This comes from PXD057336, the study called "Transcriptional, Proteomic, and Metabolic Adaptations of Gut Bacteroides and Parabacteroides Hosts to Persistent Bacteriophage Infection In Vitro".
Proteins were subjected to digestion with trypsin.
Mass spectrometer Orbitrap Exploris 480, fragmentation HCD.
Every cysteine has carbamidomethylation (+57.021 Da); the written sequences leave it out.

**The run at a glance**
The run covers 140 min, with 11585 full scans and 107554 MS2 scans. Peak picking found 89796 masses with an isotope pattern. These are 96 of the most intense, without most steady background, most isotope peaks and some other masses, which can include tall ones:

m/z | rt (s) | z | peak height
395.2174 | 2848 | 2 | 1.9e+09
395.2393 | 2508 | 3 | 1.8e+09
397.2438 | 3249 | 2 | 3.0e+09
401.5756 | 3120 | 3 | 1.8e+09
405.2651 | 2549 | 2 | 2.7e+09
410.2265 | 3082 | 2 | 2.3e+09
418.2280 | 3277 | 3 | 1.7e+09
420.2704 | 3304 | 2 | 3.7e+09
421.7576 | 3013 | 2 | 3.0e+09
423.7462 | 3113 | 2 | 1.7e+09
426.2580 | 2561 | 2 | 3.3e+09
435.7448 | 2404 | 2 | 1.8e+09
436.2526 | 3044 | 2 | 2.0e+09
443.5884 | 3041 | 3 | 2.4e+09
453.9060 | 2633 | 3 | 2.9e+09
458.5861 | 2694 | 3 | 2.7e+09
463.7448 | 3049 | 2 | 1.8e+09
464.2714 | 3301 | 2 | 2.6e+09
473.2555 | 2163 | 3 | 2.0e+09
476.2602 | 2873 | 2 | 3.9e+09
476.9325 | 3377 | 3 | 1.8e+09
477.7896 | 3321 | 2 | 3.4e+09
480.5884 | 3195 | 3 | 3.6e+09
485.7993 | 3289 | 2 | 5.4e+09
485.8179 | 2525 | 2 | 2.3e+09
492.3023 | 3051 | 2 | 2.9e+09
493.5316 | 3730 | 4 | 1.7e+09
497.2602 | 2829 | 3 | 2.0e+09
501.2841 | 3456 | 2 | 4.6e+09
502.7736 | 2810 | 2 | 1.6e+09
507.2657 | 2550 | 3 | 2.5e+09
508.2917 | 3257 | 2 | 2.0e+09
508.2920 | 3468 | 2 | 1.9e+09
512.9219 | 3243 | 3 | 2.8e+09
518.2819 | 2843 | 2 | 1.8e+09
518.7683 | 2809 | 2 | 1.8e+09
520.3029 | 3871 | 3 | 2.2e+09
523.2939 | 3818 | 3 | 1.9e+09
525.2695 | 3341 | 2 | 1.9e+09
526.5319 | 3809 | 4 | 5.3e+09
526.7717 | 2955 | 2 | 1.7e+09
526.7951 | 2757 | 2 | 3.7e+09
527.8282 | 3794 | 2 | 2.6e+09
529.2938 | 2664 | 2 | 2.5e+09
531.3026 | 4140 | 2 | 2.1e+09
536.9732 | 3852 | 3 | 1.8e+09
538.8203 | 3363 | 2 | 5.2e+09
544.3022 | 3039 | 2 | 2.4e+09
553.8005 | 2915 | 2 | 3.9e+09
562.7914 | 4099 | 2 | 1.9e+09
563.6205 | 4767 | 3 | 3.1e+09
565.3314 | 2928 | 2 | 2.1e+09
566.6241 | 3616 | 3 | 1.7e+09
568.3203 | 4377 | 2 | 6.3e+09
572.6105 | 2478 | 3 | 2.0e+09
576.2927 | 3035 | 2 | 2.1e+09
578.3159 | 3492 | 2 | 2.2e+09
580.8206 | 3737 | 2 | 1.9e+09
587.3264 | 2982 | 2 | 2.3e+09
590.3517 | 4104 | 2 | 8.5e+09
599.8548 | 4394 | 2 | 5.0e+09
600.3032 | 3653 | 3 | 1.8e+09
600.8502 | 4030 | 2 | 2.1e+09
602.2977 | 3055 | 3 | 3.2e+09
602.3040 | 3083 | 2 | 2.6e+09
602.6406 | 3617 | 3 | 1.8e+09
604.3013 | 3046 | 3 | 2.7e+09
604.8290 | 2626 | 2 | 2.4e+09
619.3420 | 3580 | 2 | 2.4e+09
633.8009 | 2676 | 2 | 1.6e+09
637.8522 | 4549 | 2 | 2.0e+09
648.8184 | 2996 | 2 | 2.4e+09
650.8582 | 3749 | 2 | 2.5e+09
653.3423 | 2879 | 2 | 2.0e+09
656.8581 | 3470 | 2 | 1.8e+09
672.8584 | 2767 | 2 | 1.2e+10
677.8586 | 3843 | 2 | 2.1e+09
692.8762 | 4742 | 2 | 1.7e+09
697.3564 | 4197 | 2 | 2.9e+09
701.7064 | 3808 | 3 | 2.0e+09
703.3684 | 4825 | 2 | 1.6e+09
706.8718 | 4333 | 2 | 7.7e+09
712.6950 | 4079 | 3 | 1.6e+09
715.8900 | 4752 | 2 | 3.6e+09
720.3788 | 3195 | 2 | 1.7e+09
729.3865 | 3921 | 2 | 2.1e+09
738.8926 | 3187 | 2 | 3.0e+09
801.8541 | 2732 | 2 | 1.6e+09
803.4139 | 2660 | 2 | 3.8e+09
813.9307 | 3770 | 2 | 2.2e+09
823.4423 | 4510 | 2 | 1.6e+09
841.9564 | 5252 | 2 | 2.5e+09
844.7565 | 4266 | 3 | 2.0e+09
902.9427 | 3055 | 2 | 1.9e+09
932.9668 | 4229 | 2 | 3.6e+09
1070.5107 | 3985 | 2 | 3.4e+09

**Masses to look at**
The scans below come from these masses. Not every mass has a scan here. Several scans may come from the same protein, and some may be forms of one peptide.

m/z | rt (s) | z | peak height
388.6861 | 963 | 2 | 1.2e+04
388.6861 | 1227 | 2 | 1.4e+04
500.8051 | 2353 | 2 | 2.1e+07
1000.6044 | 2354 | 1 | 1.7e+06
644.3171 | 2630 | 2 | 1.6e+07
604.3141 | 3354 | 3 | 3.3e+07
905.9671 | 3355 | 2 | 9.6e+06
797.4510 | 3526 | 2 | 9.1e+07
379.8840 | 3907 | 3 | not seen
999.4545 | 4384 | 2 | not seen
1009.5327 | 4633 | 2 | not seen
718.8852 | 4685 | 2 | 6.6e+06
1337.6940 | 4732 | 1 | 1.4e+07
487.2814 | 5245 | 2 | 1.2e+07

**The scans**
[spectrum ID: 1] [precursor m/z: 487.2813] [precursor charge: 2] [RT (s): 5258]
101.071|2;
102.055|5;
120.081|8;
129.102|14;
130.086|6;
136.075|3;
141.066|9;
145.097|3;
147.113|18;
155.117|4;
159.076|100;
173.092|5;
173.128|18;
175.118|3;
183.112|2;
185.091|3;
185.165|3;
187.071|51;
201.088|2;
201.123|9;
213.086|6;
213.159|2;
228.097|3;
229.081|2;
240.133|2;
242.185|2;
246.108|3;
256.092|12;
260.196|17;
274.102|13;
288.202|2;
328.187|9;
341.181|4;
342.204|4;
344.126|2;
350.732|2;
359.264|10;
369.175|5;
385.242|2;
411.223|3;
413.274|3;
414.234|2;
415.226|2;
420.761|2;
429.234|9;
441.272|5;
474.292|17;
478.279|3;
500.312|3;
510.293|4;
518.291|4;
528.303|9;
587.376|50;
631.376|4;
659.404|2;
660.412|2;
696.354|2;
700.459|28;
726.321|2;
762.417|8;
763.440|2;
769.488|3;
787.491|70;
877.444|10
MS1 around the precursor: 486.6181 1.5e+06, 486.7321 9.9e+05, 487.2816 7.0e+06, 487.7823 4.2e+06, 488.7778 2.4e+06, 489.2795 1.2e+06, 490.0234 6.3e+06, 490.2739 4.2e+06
Proposed sequence: DASLLDVIK
Confidence: firm
Source protein: DNA replication and repair protein RecF (recF, A0A4Q5HF83, Bacteroides intestinalis)
Fragment annotation:
* 129.102 = y1-H2O
* 130.086 = y1-NH3
* 147.113 = y1
* 159.076 = a2
* 173.128 = internal-SL-CO
* 183.112 = internal-SL-H2O
* 185.165 = internal-VI-CO
* 187.071 = b2
* 201.123 = internal-SL
* 213.159 = internal-VI
* 242.185 = y2-H2O
* 246.108 = a3
* 256.092 = b3-H2O
* 260.196 = y2
* 274.102 = b3
* 328.187 = internal-LDV
* 342.204 = internal-LLD
* 350.732 = y6 2+
* 359.264 = y3
* 369.175 = b4-H2O
* 385.242 = y7-H2O 2+
* 420.761 = y8-H2O 2+
* 429.234 = internal-SLLD
* 441.272 = internal-LLDV
* 474.292 = y4
* 478.279 = p-H2O 2+
* 587.376 = y5
* 696.354 = b7-H2O
* 700.459 = y6
* 769.488 = y7-H2O
* 787.491 = y7

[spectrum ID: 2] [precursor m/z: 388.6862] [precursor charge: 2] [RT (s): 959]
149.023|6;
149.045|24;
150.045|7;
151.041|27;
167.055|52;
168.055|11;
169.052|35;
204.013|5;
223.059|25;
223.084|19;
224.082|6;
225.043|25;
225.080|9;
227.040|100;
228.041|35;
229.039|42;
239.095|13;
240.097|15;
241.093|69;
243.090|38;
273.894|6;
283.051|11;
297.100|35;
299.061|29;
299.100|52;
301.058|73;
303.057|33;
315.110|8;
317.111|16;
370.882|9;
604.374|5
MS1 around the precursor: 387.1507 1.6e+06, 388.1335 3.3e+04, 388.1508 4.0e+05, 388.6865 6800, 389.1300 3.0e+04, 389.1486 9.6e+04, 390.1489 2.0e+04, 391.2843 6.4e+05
Proposed sequence: GGSDERR
Confidence: tentative
Source protein: DNA replication and repair protein RecF (recF, A0A4Q5HF83, Bacteroides intestinalis), if the peptide is right
Fragment annotation:
* 299.100 = b4-H2O
* 317.111 = b4

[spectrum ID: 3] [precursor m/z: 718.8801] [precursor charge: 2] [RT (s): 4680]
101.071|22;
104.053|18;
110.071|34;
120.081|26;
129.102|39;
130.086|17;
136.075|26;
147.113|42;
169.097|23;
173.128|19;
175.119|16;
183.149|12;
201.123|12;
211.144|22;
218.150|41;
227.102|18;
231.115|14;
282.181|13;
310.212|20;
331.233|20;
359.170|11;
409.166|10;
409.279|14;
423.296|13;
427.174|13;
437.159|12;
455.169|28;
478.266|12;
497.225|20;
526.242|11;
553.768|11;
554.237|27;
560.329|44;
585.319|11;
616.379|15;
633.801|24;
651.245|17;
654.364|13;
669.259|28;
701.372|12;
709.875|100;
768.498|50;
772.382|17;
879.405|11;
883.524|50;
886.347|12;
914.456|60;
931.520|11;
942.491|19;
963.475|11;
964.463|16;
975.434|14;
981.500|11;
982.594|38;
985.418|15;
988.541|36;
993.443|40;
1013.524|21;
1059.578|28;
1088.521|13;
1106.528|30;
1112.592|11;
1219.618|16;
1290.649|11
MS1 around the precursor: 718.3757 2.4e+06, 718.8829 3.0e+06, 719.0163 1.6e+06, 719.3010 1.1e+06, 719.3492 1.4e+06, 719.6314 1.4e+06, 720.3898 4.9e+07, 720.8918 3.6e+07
Proposed sequence: EGMHVDPLNILAK
Confidence: firm
Source protein: Thiamine thiazole synthase (thi4, A0A415MY97, Bacteroides intestinalis)
Fragment annotation:
* 104.053 = immonium M
* 110.071 = immonium H
* 129.102 = y1-H2O
* 130.086 = y1-NH3
* 147.113 = y1
* 183.149 = internal-PL-CO
* 201.123 = y2-NH3
* 211.144 = internal-PL
* 218.150 = y2
* 331.233 = y3
* 427.174 = a4
* 437.159 = b4-H2O
* 455.169 = b4
* 497.225 = b9 2+
* 526.242 = a5
* 553.768 = b10 2+
* 554.237 = b5
* 560.329 = y10 2+
* 654.364 = y12 2+
* 669.259 = b6
* 709.875 = p-H2O 2+
* 768.498 = y7
* 879.405 = b8
* 883.524 = y8
* 975.434 = b9-H2O
* 982.594 = y9
* 993.443 = b9
* 1088.521 = b10-H2O
* 1106.528 = b10
* 1219.618 = b11
* 1290.649 = b12

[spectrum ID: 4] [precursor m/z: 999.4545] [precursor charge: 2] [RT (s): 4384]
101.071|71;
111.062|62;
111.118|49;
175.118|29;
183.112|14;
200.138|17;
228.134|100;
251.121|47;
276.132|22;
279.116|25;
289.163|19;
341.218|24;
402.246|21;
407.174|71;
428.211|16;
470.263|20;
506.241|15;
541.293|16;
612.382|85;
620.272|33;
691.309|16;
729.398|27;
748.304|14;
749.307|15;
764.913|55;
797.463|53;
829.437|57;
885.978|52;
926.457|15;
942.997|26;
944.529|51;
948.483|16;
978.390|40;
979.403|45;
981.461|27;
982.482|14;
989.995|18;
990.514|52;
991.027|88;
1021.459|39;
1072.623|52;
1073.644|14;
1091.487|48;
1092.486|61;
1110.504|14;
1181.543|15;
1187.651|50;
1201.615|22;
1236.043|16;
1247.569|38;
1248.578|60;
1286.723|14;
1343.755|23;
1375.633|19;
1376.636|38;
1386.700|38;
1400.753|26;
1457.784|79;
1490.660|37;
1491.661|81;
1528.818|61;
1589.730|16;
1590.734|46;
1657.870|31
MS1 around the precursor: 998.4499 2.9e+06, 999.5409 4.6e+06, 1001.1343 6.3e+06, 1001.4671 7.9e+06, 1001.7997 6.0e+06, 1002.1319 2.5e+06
Proposed sequence: MFQVDQGVITEREEDEA via the M+2 peak
Confidence: firm
Source protein: DNA replication and repair protein RecF (recF, A0A4Q5HF83, Bacteroides intestinalis)
Fragment annotation:
* 101.071 = immonium Q
* 251.121 = a2
* 279.116 = b2
* 407.174 = b3
* 506.241 = b4
* 748.304 = y6
* 749.307 = y6 13C
* 978.390 = y8
* 1091.487 = y9
* 1092.486 = y9 13C
* 1247.569 = y11
* 1248.578 = b11
* 1375.633 = y12
* 1376.636 = y12 13C
* 1386.700 = b12-H2O
* 1490.660 = y13
* 1491.661 = y13 13C
* 1589.730 = y14
* 1590.734 = y14 13C

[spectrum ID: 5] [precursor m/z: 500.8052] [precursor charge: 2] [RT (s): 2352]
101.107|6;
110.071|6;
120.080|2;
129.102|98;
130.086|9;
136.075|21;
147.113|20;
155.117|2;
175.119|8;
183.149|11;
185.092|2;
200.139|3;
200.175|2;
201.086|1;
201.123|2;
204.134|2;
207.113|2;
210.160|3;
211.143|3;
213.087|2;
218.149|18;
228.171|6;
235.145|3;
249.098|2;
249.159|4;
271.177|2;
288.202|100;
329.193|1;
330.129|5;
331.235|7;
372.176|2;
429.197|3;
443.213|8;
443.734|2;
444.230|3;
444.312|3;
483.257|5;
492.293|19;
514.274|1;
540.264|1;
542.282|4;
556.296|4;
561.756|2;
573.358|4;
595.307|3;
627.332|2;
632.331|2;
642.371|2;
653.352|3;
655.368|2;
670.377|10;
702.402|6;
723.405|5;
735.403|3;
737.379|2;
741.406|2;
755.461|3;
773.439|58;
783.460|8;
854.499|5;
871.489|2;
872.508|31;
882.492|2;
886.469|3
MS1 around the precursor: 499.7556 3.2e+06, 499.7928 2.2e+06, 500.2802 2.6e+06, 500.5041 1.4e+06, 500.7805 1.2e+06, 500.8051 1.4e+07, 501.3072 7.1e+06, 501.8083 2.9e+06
Proposed sequence: KVAEEIIAK
Confidence: firm
Source protein: Thiamine thiazole synthase (thi4, A0A415MY97, Bacteroides intestinalis)
Fragment annotation:
* 101.107 = a1
* 129.102 = y1-H2O
* 130.086 = y1-NH3
* 147.113 = y1
* 200.139 = y2-H2O
* 200.175 = a2
* 201.123 = y2-NH3
* 210.160 = b2-H2O
* 211.143 = b2-NH3
* 218.149 = y2
* 228.171 = b2
* 330.129 = internal-AEE
* 331.235 = y3
* 372.176 = internal-EEI
* 429.197 = internal-VAEE
* 443.213 = internal-AEEI
* 492.293 = p-NH3 2+
* 540.264 = b5-NH3
* 573.358 = y5
* 653.352 = b6-NH3
* 670.377 = b6
* 702.402 = y6
* 755.461 = a7
* 773.439 = y7
* 783.460 = b7
* 854.499 = b8
* 872.508 = y8

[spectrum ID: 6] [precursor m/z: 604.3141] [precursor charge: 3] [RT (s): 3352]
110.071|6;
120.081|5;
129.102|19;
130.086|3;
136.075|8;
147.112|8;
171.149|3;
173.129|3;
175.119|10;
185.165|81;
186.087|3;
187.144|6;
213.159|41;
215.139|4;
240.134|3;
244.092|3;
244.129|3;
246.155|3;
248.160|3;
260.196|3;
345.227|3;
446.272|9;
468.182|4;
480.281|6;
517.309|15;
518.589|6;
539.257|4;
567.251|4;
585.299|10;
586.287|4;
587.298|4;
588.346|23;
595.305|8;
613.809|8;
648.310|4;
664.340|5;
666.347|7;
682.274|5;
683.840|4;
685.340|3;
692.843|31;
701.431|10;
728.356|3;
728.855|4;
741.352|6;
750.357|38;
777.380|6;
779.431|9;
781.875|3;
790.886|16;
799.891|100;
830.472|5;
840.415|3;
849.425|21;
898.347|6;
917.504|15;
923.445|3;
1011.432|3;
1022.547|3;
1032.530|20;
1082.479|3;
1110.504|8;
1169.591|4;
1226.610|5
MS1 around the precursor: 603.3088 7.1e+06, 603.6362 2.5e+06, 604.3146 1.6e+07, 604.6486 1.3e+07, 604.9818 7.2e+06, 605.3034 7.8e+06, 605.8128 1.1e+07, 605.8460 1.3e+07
Proposed sequence: IVVDGTGHDSEIAATVAR
Confidence: firm
Source protein: Thiamine thiazole synthase (thi4, A0A415MY97, Bacteroides intestinalis)
Fragment annotation:
* 110.071 = immonium H
* 175.119 = y1
* 185.165 = a2
* 213.159 = b2
* 244.129 = internal-AAT
* 246.155 = y2
* 345.227 = y3
* 446.272 = y4
* 517.309 = y5
* 585.299 = y11 2+
* 588.346 = y6
* 613.809 = y12 2+
* 664.340 = y13 2+
* 683.840 = y14-H2O 2+
* 692.843 = y14 2+
* 701.431 = y7
* 741.352 = y15-H2O 2+
* 750.357 = y15 2+
* 790.886 = y16-H2O 2+
* 799.891 = y16 2+
* 830.472 = y8
* 840.415 = y17-H2O 2+
* 849.425 = y17 2+
* 917.504 = y9
* 1032.530 = y10
* 1110.504 = b11
* 1169.591 = y11
* 1226.610 = y12

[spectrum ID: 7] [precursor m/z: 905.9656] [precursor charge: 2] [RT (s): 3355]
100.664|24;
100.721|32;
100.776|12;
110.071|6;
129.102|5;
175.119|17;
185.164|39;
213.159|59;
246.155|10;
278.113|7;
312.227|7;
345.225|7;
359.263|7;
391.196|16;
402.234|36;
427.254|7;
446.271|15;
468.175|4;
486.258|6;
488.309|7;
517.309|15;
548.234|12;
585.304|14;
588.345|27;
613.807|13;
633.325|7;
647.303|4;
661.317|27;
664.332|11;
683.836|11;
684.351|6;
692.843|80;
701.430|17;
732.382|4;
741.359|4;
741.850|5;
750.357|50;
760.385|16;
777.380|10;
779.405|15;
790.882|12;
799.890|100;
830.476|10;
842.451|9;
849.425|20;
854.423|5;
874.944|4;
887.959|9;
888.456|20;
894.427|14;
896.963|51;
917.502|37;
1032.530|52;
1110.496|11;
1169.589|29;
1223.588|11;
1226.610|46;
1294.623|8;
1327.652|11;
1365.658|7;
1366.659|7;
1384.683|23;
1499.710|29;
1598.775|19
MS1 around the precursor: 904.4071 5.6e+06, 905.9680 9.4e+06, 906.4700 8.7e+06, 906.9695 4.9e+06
The same neutral mass as scan 6, at another charge and at about the same time. Shared peaks include scan 6's y11 2+, y12, y12 2+, y13 2+, y14 2+, y15 2+, y16 2+ and y17 2+.
Proposed sequence: IVVDGTGHDSEIAATVAR
Confidence: firm
Source protein: Thiamine thiazole synthase (thi4, A0A415MY97, Bacteroides intestinalis)
Fragment annotation:
* 110.071 = immonium H
* 175.119 = y1
* 185.164 = a2
* 213.159 = b2
* 246.155 = y2
* 312.227 = b3
* 345.225 = y3
* 427.254 = b4
* 446.271 = y4
* 517.309 = y5
* 585.304 = y11 2+
* 588.345 = y6
* 613.807 = y12 2+
* 664.332 = y13 2+
* 683.836 = y14-H2O 2+
* 692.843 = y14 2+
* 701.430 = y7
* 741.850 = y15-NH3 2+
* 750.357 = y15 2+
* 779.405 = b8
* 790.882 = y16-H2O 2+
* 799.890 = y16 2+
* 830.476 = y8
* 849.425 = y17 2+
* 894.427 = b9
* 896.963 = p-H2O 2+
* 917.502 = y9
* 1032.530 = y10
* 1110.496 = b11
* 1169.589 = y11
* 1223.588 = b12
* 1226.610 = y12
* 1294.623 = b13
* 1327.652 = y13
* 1365.658 = b14
* 1366.659 = y14-H2O
* 1384.683 = y14
* 1499.710 = y15
* 1598.775 = y16

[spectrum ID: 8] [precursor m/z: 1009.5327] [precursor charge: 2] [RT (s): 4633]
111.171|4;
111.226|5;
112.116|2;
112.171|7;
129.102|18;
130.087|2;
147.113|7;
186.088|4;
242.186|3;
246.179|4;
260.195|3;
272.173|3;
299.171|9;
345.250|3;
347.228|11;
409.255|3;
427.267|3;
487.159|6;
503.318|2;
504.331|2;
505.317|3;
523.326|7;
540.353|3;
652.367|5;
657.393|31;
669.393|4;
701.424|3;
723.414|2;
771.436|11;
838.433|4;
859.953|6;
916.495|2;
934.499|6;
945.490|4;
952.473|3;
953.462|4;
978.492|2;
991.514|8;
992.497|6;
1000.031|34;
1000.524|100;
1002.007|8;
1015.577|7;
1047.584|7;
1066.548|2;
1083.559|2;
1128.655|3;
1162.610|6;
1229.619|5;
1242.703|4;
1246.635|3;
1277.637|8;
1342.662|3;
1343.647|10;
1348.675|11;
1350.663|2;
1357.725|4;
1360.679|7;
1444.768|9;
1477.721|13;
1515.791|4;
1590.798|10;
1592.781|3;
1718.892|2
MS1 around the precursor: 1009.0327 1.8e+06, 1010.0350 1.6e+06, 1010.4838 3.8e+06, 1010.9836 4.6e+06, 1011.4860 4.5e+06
Proposed sequence: none found
Part of the spectrum fits: EGGNM(ox)ASDNLSNLNELVVK (2+), giving y1 147.113, y2 246.179, y3 345.250, y6 701.424, y9 1015.577, y10 1128.655, y11 1242.703, y12 1357.725, y13 1444.768

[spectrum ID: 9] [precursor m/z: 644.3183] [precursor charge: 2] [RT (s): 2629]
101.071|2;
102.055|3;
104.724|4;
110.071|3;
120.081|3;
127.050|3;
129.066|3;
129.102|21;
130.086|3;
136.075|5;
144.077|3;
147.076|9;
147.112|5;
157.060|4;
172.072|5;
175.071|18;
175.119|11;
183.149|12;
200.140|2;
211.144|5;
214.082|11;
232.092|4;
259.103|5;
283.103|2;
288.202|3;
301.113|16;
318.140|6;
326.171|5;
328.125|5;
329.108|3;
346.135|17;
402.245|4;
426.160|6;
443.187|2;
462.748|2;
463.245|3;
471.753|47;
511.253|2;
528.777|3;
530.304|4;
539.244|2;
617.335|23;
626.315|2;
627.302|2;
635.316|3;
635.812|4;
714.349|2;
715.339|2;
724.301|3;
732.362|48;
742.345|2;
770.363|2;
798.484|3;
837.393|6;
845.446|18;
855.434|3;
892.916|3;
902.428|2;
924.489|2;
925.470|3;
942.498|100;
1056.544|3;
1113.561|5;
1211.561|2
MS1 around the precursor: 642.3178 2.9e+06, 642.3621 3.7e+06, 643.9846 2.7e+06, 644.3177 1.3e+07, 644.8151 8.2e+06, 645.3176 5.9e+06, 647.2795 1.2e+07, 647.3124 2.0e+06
Proposed sequence: SSGNPIDSQNIR
Confidence: firm
Source protein: DNA replication and repair protein RecF (recF, A0A4Q5HF83, Bacteroides intestinalis)
Fragment annotation:
* 101.071 = immonium Q
* 144.077 = internal-GN-CO
* 147.076 = a2
* 157.060 = b2-H2O
* 172.072 = internal-GN
* 175.071 = b2
* 175.119 = y1
* 183.149 = internal-PI-CO
* 211.144 = internal-PI
* 214.082 = b3-H2O
* 232.092 = b3
* 259.103 = internal-SGN
* 288.202 = y2
* 318.140 = a4
* 326.171 = internal-PID
* 328.125 = b4-H2O
* 329.108 = b4-NH3
* 346.135 = b4
* 402.245 = y3
* 426.160 = b5-NH3
* 443.187 = b5
* 462.748 = y8-H2O 2+
* 463.245 = y8-H2O 2+ 13C
* 471.753 = y8 2+
* 528.777 = y9 2+
* 530.304 = y4
* 539.244 = b6-NH3
* 617.335 = y5
* 635.316 = p-H2O 2+
* 714.349 = y6-H2O
* 715.339 = y6-NH3
* 732.362 = y6
* 845.446 = y7
* 924.489 = y8-H2O
* 925.470 = y8-NH3
* 942.498 = y8
* 1056.544 = y9
* 1113.561 = y10

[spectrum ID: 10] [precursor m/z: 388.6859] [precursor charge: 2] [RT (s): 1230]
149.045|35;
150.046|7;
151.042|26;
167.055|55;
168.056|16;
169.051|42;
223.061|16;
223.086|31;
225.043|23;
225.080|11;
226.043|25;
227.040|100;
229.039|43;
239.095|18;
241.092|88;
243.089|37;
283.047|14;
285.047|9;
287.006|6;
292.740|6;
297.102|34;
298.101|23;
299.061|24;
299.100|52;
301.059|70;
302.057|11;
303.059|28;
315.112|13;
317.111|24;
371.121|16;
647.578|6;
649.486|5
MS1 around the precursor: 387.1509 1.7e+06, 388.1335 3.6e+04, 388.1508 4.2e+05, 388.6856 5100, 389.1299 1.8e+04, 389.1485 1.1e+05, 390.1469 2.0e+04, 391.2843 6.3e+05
Proposed sequence: GGSDERR
Confidence: tentative
Source protein: DNA replication and repair protein RecF (recF, A0A4Q5HF83, Bacteroides intestinalis), if the peptide is right
Fragment annotation:
* 299.100 = b4-H2O
* 317.111 = b4

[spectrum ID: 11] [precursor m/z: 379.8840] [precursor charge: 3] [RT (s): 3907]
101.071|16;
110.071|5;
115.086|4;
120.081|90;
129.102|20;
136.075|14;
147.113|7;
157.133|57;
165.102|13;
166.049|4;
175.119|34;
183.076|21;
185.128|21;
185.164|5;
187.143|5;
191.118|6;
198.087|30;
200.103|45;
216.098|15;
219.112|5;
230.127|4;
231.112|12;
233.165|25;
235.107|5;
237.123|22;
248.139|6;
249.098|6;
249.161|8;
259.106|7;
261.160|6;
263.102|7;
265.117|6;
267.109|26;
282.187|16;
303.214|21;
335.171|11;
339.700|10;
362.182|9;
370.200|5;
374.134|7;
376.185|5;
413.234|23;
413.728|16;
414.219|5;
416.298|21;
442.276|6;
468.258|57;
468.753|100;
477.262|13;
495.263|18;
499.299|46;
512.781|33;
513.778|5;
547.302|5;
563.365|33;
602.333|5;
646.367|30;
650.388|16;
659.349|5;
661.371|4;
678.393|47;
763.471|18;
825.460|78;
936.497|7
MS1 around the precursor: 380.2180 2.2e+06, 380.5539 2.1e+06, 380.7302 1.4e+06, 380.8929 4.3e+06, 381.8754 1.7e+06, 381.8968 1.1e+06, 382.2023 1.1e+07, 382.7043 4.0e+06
Proposed sequence: LAQFDFLKR
Confidence: firm
Source protein: DNA replication and repair protein RecF (recF, A0A4Q5HF83, Bacteroides intestinalis)
Fragment annotation:
* 101.071 = immonium Q
* 120.081 = immonium F
* 157.133 = a2
* 175.119 = y1
* 185.128 = b2
* 200.103 = internal-AQ
* 233.165 = internal-FL-CO
* 235.107 = internal-FD-CO
* 261.160 = internal-FL
* 263.102 = internal-FD
* 282.187 = y4 2+
* 303.214 = y2
* 339.700 = y5 2+
* 376.185 = internal-DFL
* 413.234 = y6 2+
* 416.298 = y3
* 468.258 = y7-H2O 2+
* 468.753 = y7-NH3 2+
* 477.262 = y7 2+
* 512.781 = y8 2+
* 563.365 = y4
* 661.371 = y5-NH3
* 678.393 = y5
* 825.460 = y6
* 936.497 = y7-NH3

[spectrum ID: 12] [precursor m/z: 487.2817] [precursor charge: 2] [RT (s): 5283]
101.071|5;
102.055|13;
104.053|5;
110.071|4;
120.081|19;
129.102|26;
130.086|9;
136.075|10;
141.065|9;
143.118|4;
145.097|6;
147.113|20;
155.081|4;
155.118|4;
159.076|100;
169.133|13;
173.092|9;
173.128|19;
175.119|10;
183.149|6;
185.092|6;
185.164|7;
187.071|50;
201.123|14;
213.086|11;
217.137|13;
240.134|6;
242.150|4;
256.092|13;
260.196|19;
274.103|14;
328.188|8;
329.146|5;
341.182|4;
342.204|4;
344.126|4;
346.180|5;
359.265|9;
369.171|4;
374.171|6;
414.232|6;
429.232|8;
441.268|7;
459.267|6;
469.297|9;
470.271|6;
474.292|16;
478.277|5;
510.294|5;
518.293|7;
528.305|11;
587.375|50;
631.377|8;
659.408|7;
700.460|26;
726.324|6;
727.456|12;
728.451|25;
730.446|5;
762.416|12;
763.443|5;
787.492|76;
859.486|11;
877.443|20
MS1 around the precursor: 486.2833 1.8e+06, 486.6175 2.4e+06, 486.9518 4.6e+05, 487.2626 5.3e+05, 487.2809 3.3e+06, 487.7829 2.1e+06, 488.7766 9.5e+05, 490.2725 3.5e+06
Same precursor as scan 1 and at about the same time. The peaks in common include that scan's b3, y1, y2, y3, y4, y5, y6 and y7.
Proposed sequence: DASLLDVIK
Confidence: firm
Source protein: DNA replication and repair protein RecF (recF, A0A4Q5HF83, Bacteroides intestinalis)
Fragment annotation:
* 129.102 = y1-H2O
* 130.086 = y1-NH3
* 147.113 = y1
* 159.076 = a2
* 173.128 = internal-SL-CO
* 187.071 = b2
* 201.123 = internal-SL
* 256.092 = b3-H2O
* 260.196 = y2
* 274.103 = b3
* 328.188 = internal-LDV
* 342.204 = internal-LLD
* 359.265 = y3
* 429.232 = internal-SLLD
* 441.268 = internal-LLDV
* 474.292 = y4
* 478.277 = p-H2O 2+
* 587.375 = y5
* 700.460 = y6
* 787.492 = y7

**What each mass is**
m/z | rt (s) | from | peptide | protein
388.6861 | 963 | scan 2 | GGSDERR (uncertain) | recF, if the peptide is right
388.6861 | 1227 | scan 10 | GGSDERR (uncertain) | recF, if the peptide is right
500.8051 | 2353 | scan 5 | KVAEEIIAK | thi4
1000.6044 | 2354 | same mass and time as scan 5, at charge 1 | KVAEEIIAK | thi4
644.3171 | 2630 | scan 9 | SSGNPIDSQNIR | recF
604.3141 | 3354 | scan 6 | IVVDGTGHDSEIAATVAR | thi4
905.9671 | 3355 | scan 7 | IVVDGTGHDSEIAATVAR | thi4
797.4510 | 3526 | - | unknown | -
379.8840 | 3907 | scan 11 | LAQFDFLKR | recF
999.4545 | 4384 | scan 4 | MFQVDQGVITEREEDEA via the M+2 peak | recF
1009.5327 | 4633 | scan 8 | unknown | -
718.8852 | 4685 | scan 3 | EGMHVDPLNILAK | thi4
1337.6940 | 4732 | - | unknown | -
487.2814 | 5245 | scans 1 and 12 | DASLLDVIK | recF

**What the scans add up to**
- Scans 1, 4, 9, 11 and 12: 4 peptides of DNA replication and repair protein RecF (recF, A0A4Q5HF83, Bacteroides intestinalis). These scans cover residues 51-62, 230-238, 286-294 and 354-370 of its 370 residues. Scans 2 and 10 may belong here too.
- Scans 3, 5, 6 and 7: 3 peptides of Thiamine thiazole synthase (thi4, A0A415MY97, Bacteroides intestinalis). These scans cover residues 148-178 and 246-254 of its 257 residues.